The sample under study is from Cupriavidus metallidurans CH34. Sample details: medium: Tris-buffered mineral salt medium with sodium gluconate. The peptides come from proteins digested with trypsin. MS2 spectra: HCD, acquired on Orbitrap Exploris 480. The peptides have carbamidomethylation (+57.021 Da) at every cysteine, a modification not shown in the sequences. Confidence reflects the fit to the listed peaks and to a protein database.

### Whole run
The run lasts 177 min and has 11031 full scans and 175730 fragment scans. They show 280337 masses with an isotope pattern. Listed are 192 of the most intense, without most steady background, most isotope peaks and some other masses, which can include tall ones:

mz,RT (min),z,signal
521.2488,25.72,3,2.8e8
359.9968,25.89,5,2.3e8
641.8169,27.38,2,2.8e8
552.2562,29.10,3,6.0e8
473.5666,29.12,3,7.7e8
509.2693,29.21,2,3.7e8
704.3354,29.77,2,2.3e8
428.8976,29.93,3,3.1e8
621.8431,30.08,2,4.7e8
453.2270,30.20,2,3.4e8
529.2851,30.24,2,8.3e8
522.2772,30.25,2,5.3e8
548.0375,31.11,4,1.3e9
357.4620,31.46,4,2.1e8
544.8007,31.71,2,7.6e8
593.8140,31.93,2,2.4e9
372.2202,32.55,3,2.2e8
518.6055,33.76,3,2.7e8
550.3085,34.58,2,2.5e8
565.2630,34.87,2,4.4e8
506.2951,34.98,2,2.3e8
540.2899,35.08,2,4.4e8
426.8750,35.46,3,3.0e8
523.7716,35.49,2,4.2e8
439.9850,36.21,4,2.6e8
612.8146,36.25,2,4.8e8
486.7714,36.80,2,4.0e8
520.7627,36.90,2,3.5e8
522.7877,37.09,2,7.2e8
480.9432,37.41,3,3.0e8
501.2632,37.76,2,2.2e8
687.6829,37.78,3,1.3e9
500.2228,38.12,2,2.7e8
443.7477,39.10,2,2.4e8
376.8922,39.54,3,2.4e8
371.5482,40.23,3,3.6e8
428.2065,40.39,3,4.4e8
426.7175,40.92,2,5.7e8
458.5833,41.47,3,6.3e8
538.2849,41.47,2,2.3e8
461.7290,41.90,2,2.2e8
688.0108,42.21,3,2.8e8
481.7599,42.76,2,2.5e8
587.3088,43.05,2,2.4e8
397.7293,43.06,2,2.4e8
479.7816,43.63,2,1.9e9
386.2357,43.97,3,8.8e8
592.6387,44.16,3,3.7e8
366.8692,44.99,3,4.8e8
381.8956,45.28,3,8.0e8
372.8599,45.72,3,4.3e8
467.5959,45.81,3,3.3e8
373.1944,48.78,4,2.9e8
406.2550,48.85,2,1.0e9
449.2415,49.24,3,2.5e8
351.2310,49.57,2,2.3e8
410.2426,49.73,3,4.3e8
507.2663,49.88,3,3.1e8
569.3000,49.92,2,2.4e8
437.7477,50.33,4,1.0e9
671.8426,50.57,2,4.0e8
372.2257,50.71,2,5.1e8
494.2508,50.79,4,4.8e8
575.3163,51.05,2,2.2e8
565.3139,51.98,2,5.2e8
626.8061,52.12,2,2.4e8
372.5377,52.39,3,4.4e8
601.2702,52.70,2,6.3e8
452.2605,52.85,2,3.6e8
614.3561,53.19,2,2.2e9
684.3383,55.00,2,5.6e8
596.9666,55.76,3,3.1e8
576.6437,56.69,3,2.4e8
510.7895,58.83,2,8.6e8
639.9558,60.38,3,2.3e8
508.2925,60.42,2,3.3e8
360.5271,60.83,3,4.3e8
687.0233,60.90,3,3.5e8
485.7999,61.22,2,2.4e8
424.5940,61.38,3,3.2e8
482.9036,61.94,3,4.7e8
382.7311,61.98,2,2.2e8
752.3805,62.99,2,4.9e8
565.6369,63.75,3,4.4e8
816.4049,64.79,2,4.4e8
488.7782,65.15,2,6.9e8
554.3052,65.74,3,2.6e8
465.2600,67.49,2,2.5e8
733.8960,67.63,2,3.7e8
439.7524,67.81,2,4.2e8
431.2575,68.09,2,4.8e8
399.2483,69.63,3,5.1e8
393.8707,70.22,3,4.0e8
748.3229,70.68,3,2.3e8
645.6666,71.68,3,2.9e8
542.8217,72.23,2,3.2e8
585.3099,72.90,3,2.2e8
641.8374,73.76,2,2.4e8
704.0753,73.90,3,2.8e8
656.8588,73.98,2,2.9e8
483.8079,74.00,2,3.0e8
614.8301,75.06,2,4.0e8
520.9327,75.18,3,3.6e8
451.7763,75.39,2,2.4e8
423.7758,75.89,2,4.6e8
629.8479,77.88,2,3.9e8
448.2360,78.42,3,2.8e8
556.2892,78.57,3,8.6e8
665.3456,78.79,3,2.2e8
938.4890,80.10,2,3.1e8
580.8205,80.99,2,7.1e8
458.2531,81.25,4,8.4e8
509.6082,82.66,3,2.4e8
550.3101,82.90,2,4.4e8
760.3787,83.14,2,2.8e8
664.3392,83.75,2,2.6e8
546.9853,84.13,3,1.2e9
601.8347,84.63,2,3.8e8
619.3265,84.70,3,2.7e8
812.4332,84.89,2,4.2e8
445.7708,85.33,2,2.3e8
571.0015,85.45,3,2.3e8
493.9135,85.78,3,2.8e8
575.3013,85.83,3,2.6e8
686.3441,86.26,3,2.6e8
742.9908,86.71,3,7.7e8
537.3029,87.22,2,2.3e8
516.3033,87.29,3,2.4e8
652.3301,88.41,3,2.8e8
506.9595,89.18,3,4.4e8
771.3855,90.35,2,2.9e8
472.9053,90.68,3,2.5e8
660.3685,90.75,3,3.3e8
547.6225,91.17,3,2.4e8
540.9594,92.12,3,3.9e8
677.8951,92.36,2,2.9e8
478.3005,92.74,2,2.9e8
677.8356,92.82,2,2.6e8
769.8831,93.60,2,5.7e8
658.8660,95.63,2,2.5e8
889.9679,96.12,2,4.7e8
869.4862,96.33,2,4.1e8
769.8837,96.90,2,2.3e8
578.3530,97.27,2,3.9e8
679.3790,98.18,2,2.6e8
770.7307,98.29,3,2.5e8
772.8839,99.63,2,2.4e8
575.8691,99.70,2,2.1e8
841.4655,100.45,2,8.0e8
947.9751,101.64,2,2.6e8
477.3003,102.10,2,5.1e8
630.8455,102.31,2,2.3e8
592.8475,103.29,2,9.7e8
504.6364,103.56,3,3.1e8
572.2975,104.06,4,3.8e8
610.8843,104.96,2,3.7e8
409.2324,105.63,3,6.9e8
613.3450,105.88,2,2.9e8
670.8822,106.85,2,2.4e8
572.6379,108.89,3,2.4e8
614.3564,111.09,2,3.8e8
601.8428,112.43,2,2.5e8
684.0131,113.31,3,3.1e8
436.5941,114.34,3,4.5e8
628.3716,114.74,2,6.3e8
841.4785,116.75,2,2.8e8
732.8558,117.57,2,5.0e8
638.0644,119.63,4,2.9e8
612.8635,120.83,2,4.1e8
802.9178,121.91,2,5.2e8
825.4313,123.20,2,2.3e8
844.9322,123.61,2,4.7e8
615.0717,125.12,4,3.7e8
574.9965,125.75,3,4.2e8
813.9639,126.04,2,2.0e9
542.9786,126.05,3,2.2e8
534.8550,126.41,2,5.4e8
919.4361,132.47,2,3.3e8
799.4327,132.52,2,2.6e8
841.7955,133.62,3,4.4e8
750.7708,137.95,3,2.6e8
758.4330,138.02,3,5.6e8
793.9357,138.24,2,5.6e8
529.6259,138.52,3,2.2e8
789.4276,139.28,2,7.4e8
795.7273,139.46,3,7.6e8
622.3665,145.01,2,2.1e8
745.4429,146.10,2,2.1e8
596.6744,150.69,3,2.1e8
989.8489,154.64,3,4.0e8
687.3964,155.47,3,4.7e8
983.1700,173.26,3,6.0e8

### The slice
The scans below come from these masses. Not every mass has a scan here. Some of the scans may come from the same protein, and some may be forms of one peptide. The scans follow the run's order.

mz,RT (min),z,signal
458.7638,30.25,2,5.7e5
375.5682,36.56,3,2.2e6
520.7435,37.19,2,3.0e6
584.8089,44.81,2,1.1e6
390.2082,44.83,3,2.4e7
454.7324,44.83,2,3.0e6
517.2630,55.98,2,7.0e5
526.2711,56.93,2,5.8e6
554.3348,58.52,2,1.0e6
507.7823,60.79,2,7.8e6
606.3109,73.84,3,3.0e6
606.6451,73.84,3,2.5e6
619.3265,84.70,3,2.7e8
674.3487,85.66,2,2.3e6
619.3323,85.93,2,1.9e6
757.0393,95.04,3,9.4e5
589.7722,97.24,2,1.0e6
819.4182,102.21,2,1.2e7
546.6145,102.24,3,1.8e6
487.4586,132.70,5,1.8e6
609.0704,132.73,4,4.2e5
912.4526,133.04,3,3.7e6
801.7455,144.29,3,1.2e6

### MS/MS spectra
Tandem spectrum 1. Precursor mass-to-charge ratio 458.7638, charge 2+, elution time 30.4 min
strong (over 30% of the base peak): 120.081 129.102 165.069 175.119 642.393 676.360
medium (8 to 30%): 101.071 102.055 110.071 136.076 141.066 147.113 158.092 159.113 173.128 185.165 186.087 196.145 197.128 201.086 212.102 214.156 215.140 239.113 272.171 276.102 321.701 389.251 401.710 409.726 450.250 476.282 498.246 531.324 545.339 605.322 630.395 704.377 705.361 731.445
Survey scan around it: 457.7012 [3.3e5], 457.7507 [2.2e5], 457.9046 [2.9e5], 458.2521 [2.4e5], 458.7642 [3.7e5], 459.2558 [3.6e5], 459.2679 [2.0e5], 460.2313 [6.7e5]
Proposed peptide: NATVALATR
How sure: 0.75
Source protein: Chalcone isomerase domain-containing protein (Rmet_0522, Q1LR18), if the peptide is right
Ions assigned:
- a2, 158.092
- y1, 175.119
- b2, 186.087
- parent-17^2+, 450.250
- y5, 531.324
- y6, 630.395
- y7, 731.445

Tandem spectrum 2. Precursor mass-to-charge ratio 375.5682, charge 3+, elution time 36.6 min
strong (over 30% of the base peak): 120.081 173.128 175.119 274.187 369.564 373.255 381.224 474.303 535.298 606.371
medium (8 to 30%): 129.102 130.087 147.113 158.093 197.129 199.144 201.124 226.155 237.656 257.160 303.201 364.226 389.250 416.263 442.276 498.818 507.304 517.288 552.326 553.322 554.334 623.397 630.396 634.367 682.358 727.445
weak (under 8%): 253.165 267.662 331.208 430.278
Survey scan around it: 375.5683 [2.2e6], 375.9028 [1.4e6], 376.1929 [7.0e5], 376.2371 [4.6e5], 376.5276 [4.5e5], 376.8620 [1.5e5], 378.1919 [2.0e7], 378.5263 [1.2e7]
Proposed peptide: QLRPGVTVVR
How sure: 0.99
Source protein: Succinylglutamate desuccinylase/aspartoacylase-family protein (Rmet_3605, Q1LH99)
Ions assigned:
- y1-17, 158.093
- internal VT-28, 173.128
- y1, 175.119
- internal VV, 199.144
- internal VT, 201.124
- y4^2+, 237.656
- y2-17, 257.160
- b5-18^2+, 267.662
- y2, 274.187
- y7^2+, 364.226
- parent-18^3+, 369.564
- y3, 373.255
- b3-17, 381.224
- y8^2+, 442.276
- y4, 474.303
- y9^2+, 498.818
- b5-17, 535.298
- b5, 552.326
- y6, 630.396
- b6-17, 634.367
- y7, 727.445

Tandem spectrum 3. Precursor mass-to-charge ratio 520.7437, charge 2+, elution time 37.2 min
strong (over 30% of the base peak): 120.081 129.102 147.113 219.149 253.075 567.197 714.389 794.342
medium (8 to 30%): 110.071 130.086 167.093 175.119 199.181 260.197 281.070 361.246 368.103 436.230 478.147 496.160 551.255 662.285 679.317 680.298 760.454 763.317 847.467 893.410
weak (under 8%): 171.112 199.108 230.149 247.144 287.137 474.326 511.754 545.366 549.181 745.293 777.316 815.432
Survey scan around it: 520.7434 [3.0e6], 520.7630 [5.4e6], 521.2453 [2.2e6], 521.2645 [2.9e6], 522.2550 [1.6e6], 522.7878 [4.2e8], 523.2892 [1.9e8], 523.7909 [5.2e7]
Proposed peptide: FVDQDFNR
How sure: 0.99
Source protein: Succinylglutamate desuccinylase/aspartoacylase-family protein (Rmet_3605, Q1LH99)
Ions assigned:
- immonium F, 120.081
- y1, 175.119
- a2, 219.149
- b2, 247.144
- y3, 436.230
- y4, 551.255
- y5-17, 662.285
- y5, 679.317
- y6-17, 777.316
- y6, 794.342
- y7, 893.410

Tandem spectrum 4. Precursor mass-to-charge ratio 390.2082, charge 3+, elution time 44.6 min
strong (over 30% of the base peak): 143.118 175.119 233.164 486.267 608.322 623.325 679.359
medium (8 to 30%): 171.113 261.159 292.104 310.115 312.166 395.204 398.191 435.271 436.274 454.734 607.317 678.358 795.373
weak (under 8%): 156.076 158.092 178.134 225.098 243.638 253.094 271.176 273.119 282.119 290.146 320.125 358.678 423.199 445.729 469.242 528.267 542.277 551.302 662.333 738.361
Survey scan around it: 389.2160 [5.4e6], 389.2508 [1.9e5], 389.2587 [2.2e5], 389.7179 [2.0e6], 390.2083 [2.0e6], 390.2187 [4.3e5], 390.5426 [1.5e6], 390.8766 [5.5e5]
Proposed peptide: IFLGDHPVDR
How sure: 0.99
Source protein: Chalcone isomerase domain-containing protein (Rmet_0522, Q1LR18)
Ions assigned:
- internal LG-28, 143.118
- y1-17, 158.092
- internal LG, 171.113
- y1, 175.119
- internal DH-28, 225.098
- a2, 233.164
- y4^2+, 243.638
- internal DH, 253.094
- b2, 261.159
- y2-17, 273.119
- y2, 290.146
- internal GDH, 310.115
- y5^2+, 312.166
- y7^2+, 398.191
- internal LGDH, 423.199
- y8-18^2+, 445.729
- y8^2+, 454.734
- y4-17, 469.242
- y4, 486.267
- y9^2+, 528.267
- y5, 623.325
- y7, 795.373

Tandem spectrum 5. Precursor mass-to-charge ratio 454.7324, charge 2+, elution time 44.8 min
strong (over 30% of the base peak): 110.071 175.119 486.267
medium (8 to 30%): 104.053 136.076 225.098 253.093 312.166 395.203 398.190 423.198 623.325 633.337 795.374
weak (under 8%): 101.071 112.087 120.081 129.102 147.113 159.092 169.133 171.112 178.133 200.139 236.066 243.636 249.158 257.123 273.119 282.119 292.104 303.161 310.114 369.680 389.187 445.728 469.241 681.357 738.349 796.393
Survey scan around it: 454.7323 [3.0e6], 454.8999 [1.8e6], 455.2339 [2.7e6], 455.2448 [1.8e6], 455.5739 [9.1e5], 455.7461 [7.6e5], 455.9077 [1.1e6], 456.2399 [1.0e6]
Relative to scan 4, the neutral mass is about 260.15 Da lighter. The two peak together, so the shorter may have broken off the longer in the ion source. Recurring here: that scan's y1, y4, y4^2+, y5, y5^2+, y7 and y7^2+.
Proposed peptide: LGDHPVDR
How sure: 0.99
Source protein: Chalcone isomerase domain-containing protein (Rmet_0522, Q1LR18)
Ions assigned:
- immonium H, 110.071
- immonium R-17, 112.087
- b2, 171.112
- y1, 175.119
- internal DH-28, 225.098
- y4^2+, 243.636
- internal DH, 253.093
- y2-17, 273.119
- y5-18^2+, 303.161
- internal GDH, 310.114
- y5^2+, 312.166
- y6^2+, 369.680
- y7-18^2+, 389.187
- a4, 395.203
- y7^2+, 398.190
- b4, 423.198
- parent-18^2+, 445.728
- y4-17, 469.241
- y4, 486.267
- y5, 623.325
- y6, 738.349
- y7, 795.374

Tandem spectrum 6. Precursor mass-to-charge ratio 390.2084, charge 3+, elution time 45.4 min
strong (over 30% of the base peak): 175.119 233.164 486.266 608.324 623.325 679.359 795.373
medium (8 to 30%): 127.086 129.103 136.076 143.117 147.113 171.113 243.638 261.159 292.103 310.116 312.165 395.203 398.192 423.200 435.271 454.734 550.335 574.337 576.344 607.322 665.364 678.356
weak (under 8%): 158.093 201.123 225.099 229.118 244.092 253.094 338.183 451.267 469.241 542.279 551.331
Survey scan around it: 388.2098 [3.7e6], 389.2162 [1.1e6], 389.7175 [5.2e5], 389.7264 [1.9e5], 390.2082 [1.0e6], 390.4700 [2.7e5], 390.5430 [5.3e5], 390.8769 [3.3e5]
Same precursor as scan 4. Shared peaks include scan 4's y1, y4, y4^2+, y5, y5^2+, y7, y7^2+ and y8^2+.
Proposed peptide: IFLGDHPVDR
How sure: 0.99
Source protein: Chalcone isomerase domain-containing protein (Rmet_0522, Q1LR18)
Ions assigned:
- internal LG-28, 143.117
- y1-17, 158.093
- internal LG, 171.113
- y1, 175.119
- internal DH-28, 225.099
- a2, 233.164
- y4^2+, 243.638
- internal DH, 253.094
- b2, 261.159
- internal GDH, 310.116
- y5^2+, 312.165
- y7^2+, 398.192
- internal LGDH, 423.200
- y8^2+, 454.734
- y4-17, 469.241
- y4, 486.266
- y5, 623.325
- y7, 795.373

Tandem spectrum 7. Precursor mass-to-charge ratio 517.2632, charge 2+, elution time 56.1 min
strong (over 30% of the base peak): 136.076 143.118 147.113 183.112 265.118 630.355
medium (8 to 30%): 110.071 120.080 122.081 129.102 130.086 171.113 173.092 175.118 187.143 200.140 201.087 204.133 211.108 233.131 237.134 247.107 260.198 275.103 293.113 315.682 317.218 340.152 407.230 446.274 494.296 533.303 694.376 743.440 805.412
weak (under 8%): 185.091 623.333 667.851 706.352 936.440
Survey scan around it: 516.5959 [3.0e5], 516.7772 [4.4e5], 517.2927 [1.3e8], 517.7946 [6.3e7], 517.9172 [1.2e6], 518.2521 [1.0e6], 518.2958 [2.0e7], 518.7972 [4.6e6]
Proposed peptide: [Glu->pyro-Glu]-EVEAESFIK
How sure: 0.70
Source protein: Chalcone isomerase domain-containing protein (Rmet_0522, Q1LR18), if the peptide is right
Ions assigned:
- immonium F, 120.080
- y1-18, 129.102
- y1-17, 130.086
- y1, 147.113
- a2, 183.112
- b2, 211.108
- y2, 260.198
- b3, 340.152
- y4, 494.296
- y5, 623.333
- y6, 694.376
- y7-18, 805.412

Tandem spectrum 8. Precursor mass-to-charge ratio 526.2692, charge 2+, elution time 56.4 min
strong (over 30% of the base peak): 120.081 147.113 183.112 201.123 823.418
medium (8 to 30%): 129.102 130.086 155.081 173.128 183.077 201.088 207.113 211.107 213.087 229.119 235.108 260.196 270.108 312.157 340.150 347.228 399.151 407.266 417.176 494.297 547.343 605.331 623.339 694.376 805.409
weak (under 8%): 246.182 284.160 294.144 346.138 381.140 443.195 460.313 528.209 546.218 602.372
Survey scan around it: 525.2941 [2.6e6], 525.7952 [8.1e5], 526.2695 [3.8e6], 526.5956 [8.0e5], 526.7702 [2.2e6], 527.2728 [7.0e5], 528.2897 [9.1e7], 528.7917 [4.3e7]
Proposed peptide: EVEAESFIK
How sure: 0.99
Source protein: Chalcone isomerase domain-containing protein (Rmet_0522, Q1LR18)
Ions assigned:
- immonium F, 120.081
- y1-18, 129.102
- y1-17, 130.086
- y1, 147.113
- internal EA-18, 183.077
- internal EA, 201.088
- a2, 201.123
- internal SF-28, 207.113
- b2-18, 211.107
- b2, 229.119
- internal SF, 235.108
- y2, 260.196
- b3-18, 340.150
- y3, 407.266
- y4, 494.297
- y5-18, 605.331
- y5, 623.339
- y6, 694.376
- y7-18, 805.409
- y7, 823.418

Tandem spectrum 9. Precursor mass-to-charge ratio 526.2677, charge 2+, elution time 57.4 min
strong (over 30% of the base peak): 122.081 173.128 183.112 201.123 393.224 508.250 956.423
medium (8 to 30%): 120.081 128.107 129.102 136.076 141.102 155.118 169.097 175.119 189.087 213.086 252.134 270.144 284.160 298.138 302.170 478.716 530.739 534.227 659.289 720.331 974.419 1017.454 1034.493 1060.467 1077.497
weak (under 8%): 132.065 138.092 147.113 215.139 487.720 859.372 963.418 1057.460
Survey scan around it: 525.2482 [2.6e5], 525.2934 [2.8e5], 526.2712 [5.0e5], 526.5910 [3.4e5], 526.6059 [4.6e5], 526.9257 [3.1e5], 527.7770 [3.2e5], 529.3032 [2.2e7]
Proposed peptide: EVEAESFIK
How sure: 0.60
Source protein: Chalcone isomerase domain-containing protein (Rmet_0522, Q1LR18), if the peptide is right
Ions assigned:
- immonium F, 120.081
- y1-18, 129.102
- y1, 147.113
- a2, 201.123

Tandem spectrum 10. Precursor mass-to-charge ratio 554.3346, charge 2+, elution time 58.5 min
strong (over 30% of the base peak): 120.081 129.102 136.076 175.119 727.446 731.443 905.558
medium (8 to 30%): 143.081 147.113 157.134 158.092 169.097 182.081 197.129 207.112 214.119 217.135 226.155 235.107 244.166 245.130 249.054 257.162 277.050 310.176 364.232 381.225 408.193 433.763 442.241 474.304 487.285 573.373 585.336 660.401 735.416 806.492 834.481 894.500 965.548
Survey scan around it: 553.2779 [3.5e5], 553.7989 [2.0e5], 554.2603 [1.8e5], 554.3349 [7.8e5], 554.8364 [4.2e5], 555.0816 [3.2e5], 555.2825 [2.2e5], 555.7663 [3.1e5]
Relative to scan 2, this peptide measures about 17.03 Da lighter. Recurring here: scan 2's y1, y4 and y7.
Proposed peptide: [Gln->pyro-Glu]-QLRPGVTVVR
How sure: 0.99
Source protein: Succinylglutamate desuccinylase/aspartoacylase-family protein (Rmet_3605, Q1LH99)
Ions assigned:
- y1-17, 158.092
- y1, 175.119
- a2, 197.129
- b2-18, 207.112
- y2-17, 257.162
- b3, 381.225
- y8-17^2+, 433.763
- y4, 474.304
- y5, 573.373
- y7, 727.446
- b7, 735.416
- a8, 806.492
- b8, 834.481

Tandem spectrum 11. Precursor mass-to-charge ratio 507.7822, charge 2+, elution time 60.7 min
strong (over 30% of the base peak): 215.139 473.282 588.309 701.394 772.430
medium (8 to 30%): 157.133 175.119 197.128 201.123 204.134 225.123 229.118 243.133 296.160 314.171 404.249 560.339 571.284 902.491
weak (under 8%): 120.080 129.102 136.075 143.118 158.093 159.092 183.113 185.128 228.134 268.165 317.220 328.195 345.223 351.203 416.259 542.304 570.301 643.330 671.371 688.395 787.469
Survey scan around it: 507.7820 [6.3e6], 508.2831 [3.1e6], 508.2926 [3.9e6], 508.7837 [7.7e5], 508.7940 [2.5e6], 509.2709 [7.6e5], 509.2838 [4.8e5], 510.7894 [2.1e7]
Proposed peptide: ELALN[Deamidated]GAGLR
How sure: 0.99
Source protein: Chalcone isomerase domain-containing protein (Rmet_0522, Q1LR18)
Ions assigned:
- internal LA-28, 157.133
- y1-17, 158.093
- y1, 175.119
- internal LA, 185.128
- internal LN[Deamidated]-28, 201.123
- a2, 215.139
- b2-18, 225.123
- internal LN[Deamidated], 229.118
- b2, 243.133
- b3-18, 296.160
- b3, 314.171
- y3-17, 328.195
- y3, 345.223
- y7^2+, 351.203
- y4, 416.259
- y5, 473.282
- y6-17, 571.284
- y6, 588.309
- y7, 701.394
- y8, 772.430

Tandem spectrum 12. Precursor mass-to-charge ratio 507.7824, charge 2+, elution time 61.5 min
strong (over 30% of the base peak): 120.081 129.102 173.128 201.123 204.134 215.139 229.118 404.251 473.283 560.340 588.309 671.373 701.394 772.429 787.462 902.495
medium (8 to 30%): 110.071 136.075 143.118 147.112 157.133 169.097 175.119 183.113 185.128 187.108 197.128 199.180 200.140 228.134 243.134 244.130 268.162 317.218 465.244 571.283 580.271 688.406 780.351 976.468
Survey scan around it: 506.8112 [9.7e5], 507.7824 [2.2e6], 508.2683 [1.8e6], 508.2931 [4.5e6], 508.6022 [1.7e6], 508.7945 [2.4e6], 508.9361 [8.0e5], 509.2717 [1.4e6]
The same precursor as scan 11. Recurring here: that scan's b2, y1, y5, y6, y7 and y8.
Proposed peptide: ELALN[Deamidated]GAGLR
How sure: 0.99
Source protein: Chalcone isomerase domain-containing protein (Rmet_0522, Q1LR18)
Ions assigned:
- y1, 175.119
- a2, 215.139
- b2, 243.134
- y5, 473.283
- y6-17, 571.283
- y6, 588.309
- y7, 701.394
- y8, 772.429

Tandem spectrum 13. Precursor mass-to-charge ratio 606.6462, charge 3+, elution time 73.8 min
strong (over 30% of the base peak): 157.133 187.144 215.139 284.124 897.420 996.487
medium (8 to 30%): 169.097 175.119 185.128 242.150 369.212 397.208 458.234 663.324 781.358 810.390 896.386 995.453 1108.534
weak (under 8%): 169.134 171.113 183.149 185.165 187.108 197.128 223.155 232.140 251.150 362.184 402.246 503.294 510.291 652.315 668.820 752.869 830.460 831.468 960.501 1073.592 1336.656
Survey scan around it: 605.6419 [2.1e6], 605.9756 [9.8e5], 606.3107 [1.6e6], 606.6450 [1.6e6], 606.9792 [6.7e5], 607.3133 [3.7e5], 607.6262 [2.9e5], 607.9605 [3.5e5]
Proposed peptide: AIGAPADIIVDEGHPEGR at M+1
How sure: 0.99
Source protein: Succinylglutamate desuccinylase/aspartoacylase-family protein (Rmet_3605, Q1LH99)
Ions assigned:
- a2, 157.133
- y1, 175.119
- b2, 185.128
- y2, 232.140
- b3, 242.150
- internal PAD, 284.124
- internal PADI, 397.208
- y4, 458.234
- internal PADII, 510.291
- y6, 652.315
- y14^2+, 752.869
- y7, 781.358
- y8, 896.386
- y9, 995.453
- y10, 1108.534
- y12, 1336.656

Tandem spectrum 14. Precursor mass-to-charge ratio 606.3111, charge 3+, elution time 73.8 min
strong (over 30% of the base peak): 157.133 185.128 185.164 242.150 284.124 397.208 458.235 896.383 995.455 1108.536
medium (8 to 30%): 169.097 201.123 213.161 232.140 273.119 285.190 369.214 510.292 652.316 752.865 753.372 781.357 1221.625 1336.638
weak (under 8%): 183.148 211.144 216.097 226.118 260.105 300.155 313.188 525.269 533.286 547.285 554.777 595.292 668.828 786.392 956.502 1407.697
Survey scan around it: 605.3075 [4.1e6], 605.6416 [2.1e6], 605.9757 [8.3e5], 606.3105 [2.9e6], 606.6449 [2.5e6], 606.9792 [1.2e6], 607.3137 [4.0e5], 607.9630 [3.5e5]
Proposed peptide: AIGAPADIIVDEGHPEGR
How sure: 0.99
Source protein: Succinylglutamate desuccinylase/aspartoacylase-family protein (Rmet_3605, Q1LH99)
Ions assigned:
- a2, 157.133
- internal AP, 169.097
- b2, 185.128
- internal IV-28, 185.164
- internal IV, 213.161
- internal GAP, 226.118
- y2, 232.140
- b3, 242.150
- internal PAD, 284.124
- a4, 285.190
- internal ADI, 300.155
- b4, 313.188
- internal PADI, 397.208
- y4, 458.235
- internal PADII, 510.292
- y10^2+, 554.777
- y5, 595.292
- y6, 652.316
- y12^2+, 668.828
- y14^2+, 752.865
- y14^2+ isotope, 753.372
- y7, 781.357
- y8, 896.383
- y9, 995.455
- y10, 1108.536
- y11, 1221.625
- y12, 1336.638
- y13, 1407.697

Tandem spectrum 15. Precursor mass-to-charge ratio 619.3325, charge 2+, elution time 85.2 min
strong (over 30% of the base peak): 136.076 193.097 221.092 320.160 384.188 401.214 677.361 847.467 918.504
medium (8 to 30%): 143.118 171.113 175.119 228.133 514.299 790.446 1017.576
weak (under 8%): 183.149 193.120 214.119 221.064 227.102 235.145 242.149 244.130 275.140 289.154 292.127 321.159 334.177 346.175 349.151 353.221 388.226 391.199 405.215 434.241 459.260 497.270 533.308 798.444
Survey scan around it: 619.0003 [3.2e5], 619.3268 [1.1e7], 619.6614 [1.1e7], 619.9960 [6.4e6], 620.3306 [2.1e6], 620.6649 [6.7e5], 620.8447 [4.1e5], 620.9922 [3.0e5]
Proposed peptide: GYVAGLYLPER
How sure: 0.99
Source protein: Chalcone isomerase domain-containing protein (Rmet_0522, Q1LR18)
Ions assigned:
- immonium Y, 136.076
- internal VA-28, 143.118
- internal VA, 171.113
- y1, 175.119
- a2, 193.097
- b2, 221.092
- internal PE, 227.102
- internal VAG, 228.133
- internal AGL, 242.149
- b3, 320.160
- internal YVA, 334.177
- y3-17, 384.188
- b4, 391.199
- y3, 401.214
- internal AGLY, 405.215
- y4-17, 497.270
- y4, 514.299
- y5, 677.361
- y6, 790.446
- y7, 847.467
- y8, 918.504
- y9, 1017.576

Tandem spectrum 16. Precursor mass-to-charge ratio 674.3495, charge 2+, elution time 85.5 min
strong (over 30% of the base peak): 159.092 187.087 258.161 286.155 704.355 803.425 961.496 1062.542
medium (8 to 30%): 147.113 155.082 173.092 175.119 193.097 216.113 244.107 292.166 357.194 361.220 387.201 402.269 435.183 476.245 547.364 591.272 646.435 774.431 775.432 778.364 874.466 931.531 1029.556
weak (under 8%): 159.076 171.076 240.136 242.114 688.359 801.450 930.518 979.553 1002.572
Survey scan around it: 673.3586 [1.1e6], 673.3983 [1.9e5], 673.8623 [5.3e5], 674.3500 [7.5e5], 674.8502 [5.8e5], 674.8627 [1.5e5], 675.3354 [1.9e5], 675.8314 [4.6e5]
Proposed peptide: VWTSAVLDDVSR
How sure: 0.99
Source protein: Succinylglutamate desuccinylase/aspartoacylase-family protein (Rmet_3605, Q1LH99)
Ions assigned:
- internal SA, 159.076
- immonium W, 159.092
- y1, 175.119
- a2, 258.161
- b2, 286.155
- y3, 361.220
- b3, 387.201
- y4, 476.245
- y5, 591.272
- y6, 704.355
- y7, 803.425
- y8, 874.466
- y9, 961.496
- y10, 1062.542

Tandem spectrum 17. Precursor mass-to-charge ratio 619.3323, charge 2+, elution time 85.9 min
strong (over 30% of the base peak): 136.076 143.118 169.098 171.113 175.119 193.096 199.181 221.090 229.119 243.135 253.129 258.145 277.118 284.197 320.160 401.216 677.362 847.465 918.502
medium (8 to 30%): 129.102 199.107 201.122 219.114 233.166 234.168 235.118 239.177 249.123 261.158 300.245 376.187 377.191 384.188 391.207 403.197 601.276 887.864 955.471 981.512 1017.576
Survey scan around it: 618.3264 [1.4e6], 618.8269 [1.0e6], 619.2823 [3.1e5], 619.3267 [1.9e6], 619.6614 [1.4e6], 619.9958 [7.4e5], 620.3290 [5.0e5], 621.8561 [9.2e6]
The same precursor as scan 15. The peaks in common include scan 15's b2, b3, y1, y3, y5, y7, y8 and y9.
Proposed peptide: GYVAGLYLPER
How sure: 0.99
Source protein: Chalcone isomerase domain-containing protein (Rmet_0522, Q1LR18)
Ions assigned:
- immonium Y, 136.076
- y1, 175.119
- a2, 193.096
- b2, 221.090
- b3, 320.160
- y3-17, 384.188
- y3, 401.216
- y5, 677.362
- y7, 847.465
- y8, 918.502
- y9, 1017.576

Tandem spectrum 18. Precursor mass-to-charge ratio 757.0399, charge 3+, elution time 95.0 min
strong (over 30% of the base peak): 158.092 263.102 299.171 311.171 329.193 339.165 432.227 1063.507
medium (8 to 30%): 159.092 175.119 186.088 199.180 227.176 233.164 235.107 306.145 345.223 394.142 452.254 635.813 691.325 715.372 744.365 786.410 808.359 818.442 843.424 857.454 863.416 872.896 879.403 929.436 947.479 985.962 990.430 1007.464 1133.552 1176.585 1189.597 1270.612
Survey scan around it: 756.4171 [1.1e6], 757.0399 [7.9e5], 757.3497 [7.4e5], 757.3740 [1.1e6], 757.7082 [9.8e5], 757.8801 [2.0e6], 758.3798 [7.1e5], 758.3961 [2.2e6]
Proposed peptide: NALLIECGQHWETSAVDVAR
How sure: 0.99
Source protein: Succinylglutamate desuccinylase/aspartoacylase-family protein (Rmet_3605, Q1LH99)
Ions assigned:
- a2, 158.092
- immonium W, 159.092
- y1, 175.119
- b2, 186.088
- b3, 299.171
- y3, 345.223
- y11^2+, 635.813
- y12-17^2+, 691.325
- y14^2+, 808.359
- y8, 818.442
- y15^2+, 872.896
- y16^2+, 929.436
- y9, 947.479
- y17^2+, 985.962
- y10, 1133.552
- y11, 1270.612

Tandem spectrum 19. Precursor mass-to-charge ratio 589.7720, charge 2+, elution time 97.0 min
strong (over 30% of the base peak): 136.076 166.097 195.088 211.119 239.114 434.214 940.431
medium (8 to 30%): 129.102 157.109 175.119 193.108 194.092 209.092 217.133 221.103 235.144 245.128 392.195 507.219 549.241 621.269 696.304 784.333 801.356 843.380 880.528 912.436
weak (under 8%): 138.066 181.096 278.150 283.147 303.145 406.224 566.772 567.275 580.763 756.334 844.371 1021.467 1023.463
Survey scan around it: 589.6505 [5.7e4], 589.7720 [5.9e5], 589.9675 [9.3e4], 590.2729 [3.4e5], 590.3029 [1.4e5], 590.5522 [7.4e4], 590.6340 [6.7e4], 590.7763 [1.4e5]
Proposed peptide: unknown

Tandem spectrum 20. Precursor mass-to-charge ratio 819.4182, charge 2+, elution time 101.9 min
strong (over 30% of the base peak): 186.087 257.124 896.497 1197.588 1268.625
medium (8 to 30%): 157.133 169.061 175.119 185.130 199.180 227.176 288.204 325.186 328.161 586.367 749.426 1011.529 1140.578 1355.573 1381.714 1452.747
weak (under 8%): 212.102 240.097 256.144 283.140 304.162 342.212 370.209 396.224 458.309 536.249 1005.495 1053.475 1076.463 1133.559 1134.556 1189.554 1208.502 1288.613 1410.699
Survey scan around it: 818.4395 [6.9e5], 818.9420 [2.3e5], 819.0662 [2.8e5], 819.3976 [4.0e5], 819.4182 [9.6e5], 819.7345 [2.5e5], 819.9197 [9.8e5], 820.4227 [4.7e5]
Proposed peptide: GQAIAGEDFYQAVLR
How sure: 0.99
Source protein: Chalcone isomerase domain-containing protein (Rmet_0522, Q1LR18)
Ions assigned:
- internal AI-28, 157.133
- b2-17, 169.061
- y1, 175.119
- internal AI, 185.130
- b2, 186.087
- b3-17, 240.097
- b3, 257.124
- y2, 288.204
- a4, 342.212
- b4, 370.209
- y4, 458.309
- y5, 586.367
- y6, 749.426
- y7, 896.497
- y8, 1011.529
- y9, 1140.578
- y10, 1197.588
- y11, 1268.625
- y12, 1381.714
- y13, 1452.747

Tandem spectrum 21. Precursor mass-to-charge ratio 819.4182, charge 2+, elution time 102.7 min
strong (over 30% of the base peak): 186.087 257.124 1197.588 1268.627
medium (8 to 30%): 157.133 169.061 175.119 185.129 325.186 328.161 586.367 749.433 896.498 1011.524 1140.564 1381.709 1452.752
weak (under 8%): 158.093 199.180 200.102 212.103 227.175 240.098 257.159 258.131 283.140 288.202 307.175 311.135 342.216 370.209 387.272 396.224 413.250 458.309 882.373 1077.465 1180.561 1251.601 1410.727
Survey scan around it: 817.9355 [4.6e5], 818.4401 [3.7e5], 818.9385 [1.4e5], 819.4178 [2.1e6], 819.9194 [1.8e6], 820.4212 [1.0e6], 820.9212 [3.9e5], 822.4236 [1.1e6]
Same precursor as scan 20. The peaks in common include that scan's y6, y7, y8, y9, y10, y11, y12 and y13.
Proposed peptide: GQAIAGEDFYQAVLR
How sure: 0.99
Source protein: Chalcone isomerase domain-containing protein (Rmet_0522, Q1LR18)
Ions assigned:
- internal AI-28, 157.133
- a2, 158.093
- b2-17, 169.061
- y1, 175.119
- internal AI, 185.129
- b2, 186.087
- internal QA, 200.102
- b3-17, 240.098
- b3, 257.124
- y2, 288.202
- a4, 342.216
- b4, 370.209
- y3, 387.272
- y4, 458.309
- y5, 586.367
- y6, 749.433
- y7, 896.498
- y8, 1011.524
- y9, 1140.564
- y10-17, 1180.561
- y10, 1197.588
- y11-17, 1251.601
- y11, 1268.627
- y12, 1381.709
- y13, 1452.752

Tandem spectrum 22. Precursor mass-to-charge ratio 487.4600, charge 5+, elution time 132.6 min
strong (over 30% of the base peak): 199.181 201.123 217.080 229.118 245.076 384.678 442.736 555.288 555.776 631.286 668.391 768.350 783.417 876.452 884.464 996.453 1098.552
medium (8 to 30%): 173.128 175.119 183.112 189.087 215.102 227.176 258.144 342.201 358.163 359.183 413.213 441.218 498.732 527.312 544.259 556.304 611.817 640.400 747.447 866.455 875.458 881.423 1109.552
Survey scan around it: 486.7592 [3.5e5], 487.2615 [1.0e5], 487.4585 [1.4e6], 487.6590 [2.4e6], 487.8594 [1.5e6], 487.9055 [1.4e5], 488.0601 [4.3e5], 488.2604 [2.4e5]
Proposed peptide: AMRPVIDTVDLLLDLHSMHEK
How sure: 0.99
Source protein: Succinylglutamate desuccinylase/aspartoacylase-family protein (Rmet_3605, Q1LH99)
Ions assigned:
- internal TV-28, 173.128
- internal TV-18, 183.112
- internal DT-28, 189.087
- internal LL-28, 199.181
- internal TV, 201.123
- internal VD, 215.102
- internal DT, 217.080
- internal LL, 227.176
- internal ID, 229.118
- y2-18, 258.144
- internal DLL, 342.201
- b3, 359.183
- y6^2+, 384.678
- y3, 413.213
- y7^2+, 441.218
- b8^2+, 442.736
- y8^2+, 498.732
- y4, 544.259
- y10^2+, 611.817
- y5, 631.286
- a6, 640.400
- b6, 668.391
- y6, 768.350
- b7, 783.417
- b8-18, 866.455
- y7, 881.423
- b8, 884.464
- y8, 996.453
- b10, 1098.552
- y9, 1109.552

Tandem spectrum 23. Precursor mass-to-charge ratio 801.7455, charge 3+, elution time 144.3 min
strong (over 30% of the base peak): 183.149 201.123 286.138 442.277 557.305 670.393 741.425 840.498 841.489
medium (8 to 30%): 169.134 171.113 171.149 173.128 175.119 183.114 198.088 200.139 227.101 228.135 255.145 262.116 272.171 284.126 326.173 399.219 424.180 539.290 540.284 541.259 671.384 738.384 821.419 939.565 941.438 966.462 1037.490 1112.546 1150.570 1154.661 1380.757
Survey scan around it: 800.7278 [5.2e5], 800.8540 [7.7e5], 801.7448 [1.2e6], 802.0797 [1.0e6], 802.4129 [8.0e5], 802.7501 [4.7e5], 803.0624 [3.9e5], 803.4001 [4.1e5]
Proposed peptide: GDIINFDFTPEGGTVVALN[Deamidated]GIPR
How sure: 0.99
Source protein: Chalcone isomerase domain-containing protein (Rmet_0522, Q1LR18)
Ions assigned:
- internal VA, 171.113
- internal TV-28, 173.128
- y1, 175.119
- internal TV-18, 183.114
- internal IN-28, 200.139
- internal TV, 201.123
- internal PE, 227.101
- internal IN, 228.135
- y2-17, 255.145
- internal NF, 262.116
- y2, 272.171
- internal PEG, 284.126
- b3, 286.138
- b4, 399.219
- y4, 442.277
- y5-17, 540.284
- internal PEGGTV, 541.259
- y5, 557.305
- y6, 670.393
- y7, 741.425
- y8, 840.498
- y9, 939.565
- y12, 1154.661
- y14, 1380.757

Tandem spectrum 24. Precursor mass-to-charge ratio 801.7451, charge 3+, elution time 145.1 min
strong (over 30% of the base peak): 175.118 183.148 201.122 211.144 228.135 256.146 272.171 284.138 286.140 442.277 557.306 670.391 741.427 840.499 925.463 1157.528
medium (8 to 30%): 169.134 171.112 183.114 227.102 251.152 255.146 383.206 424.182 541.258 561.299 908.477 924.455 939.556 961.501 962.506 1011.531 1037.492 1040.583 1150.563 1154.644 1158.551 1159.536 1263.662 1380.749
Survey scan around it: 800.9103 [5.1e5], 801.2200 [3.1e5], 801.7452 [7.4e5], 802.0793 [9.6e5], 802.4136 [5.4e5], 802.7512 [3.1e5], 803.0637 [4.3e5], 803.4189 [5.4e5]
Same precursor as scan 23. Recurring here: scan 23's y4, y5, y6, y7, y8, y9, y12 and y14.
Proposed peptide: GDIINFDFTPEGGTVVALN[Deamidated]GIPR
How sure: 0.99
Source protein: Chalcone isomerase domain-containing protein (Rmet_0522, Q1LR18)
Ions assigned:
- internal VA, 171.112
- y1, 175.118
- internal TV-18, 183.114
- internal IP-28, 183.148
- internal TV, 201.122
- internal IP, 211.144
- internal PE, 227.102
- internal IN, 228.135
- y2-17, 255.146
- y2, 272.171
- b3, 286.140
- y4, 442.277
- internal PEGGTV, 541.258
- y5, 557.306
- y6, 670.391
- y7, 741.427
- y8, 840.499
- y9, 939.556
- y12, 1154.644
- y14, 1380.749

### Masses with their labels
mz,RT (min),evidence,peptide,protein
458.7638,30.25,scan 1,NATVALATR (uncertain),"Chalcone isomerase domain-containing protein (Q1LR18), if the peptide is right"
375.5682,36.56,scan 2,QLRPGVTVVR,Succinylglutamate desuccinylase/aspartoacylase-family protein (Q1LH99)
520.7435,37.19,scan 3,FVDQDFNR,Succinylglutamate desuccinylase/aspartoacylase-family protein (Q1LH99)
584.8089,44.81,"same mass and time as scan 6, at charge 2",IFLGDHPVDR,Chalcone isomerase domain-containing protein (Q1LR18)
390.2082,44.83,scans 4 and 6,IFLGDHPVDR,Chalcone isomerase domain-containing protein (Q1LR18)
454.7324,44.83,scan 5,LGDHPVDR,Chalcone isomerase domain-containing protein (Q1LR18)
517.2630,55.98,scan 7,[Glu->pyro-Glu]-EVEAESFIK (uncertain),"Chalcone isomerase domain-containing protein (Q1LR18), if the peptide is right"
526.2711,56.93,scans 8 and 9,EVEAESFIK,Chalcone isomerase domain-containing protein (Q1LR18)
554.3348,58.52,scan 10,[Gln->pyro-Glu]-QLRPGVTVVR,Succinylglutamate desuccinylase/aspartoacylase-family protein (Q1LH99)
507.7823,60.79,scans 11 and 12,ELALN[Deamidated]GAGLR,Chalcone isomerase domain-containing protein (Q1LR18)
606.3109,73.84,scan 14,AIGAPADIIVDEGHPEGR,Succinylglutamate desuccinylase/aspartoacylase-family protein (Q1LH99)
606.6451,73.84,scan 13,AIGAPADIIVDEGHPEGR at M+1,Succinylglutamate desuccinylase/aspartoacylase-family protein (Q1LH99)
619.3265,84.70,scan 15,GYVAGLYLPER,Chalcone isomerase domain-containing protein (Q1LR18)
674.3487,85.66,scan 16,VWTSAVLDDVSR,Succinylglutamate desuccinylase/aspartoacylase-family protein (Q1LH99)
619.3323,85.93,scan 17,GYVAGLYLPER,Chalcone isomerase domain-containing protein (Q1LR18)
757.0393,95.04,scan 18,NALLIECGQHWETSAVDVAR,Succinylglutamate desuccinylase/aspartoacylase-family protein (Q1LH99)
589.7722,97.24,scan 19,unknown,-
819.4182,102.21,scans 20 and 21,GQAIAGEDFYQAVLR,Chalcone isomerase domain-containing protein (Q1LR18)
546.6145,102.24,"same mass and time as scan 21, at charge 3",GQAIAGEDFYQAVLR,Chalcone isomerase domain-containing protein (Q1LR18)
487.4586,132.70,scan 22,AMRPVIDTVDLLLDLHSMHEK,Succinylglutamate desuccinylase/aspartoacylase-family protein (Q1LH99)
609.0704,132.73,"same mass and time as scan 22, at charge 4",AMRPVIDTVDLLLDLHSMHEK,Succinylglutamate desuccinylase/aspartoacylase-family protein (Q1LH99)
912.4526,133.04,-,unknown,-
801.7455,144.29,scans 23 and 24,GDIINFDFTPEGGTVVALN[Deamidated]GIPR,Chalcone isomerase domain-containing protein (Q1LR18)

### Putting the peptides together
- Scans 2, 3, 10, 13, 14, 16, 18 and 22: 6 peptides of Succinylglutamate desuccinylase/aspartoacylase-family protein (Rmet_3605, Q1LH99). These scans cover residues 100-119, 129-149, 168-185, 201-220 and 309-318 of its 324 residues.
- Scans 4, 5, 6, 8, 11, 12, 15, 17, 20, 21, 23 and 24: 7 peptides of Chalcone isomerase domain-containing protein (Rmet_0522, Q1LR18). These scans cover residues 54-63, 70-80, 103-111 and 149-196 of its 205 residues. Scans 1, 7 and 9 may belong here too.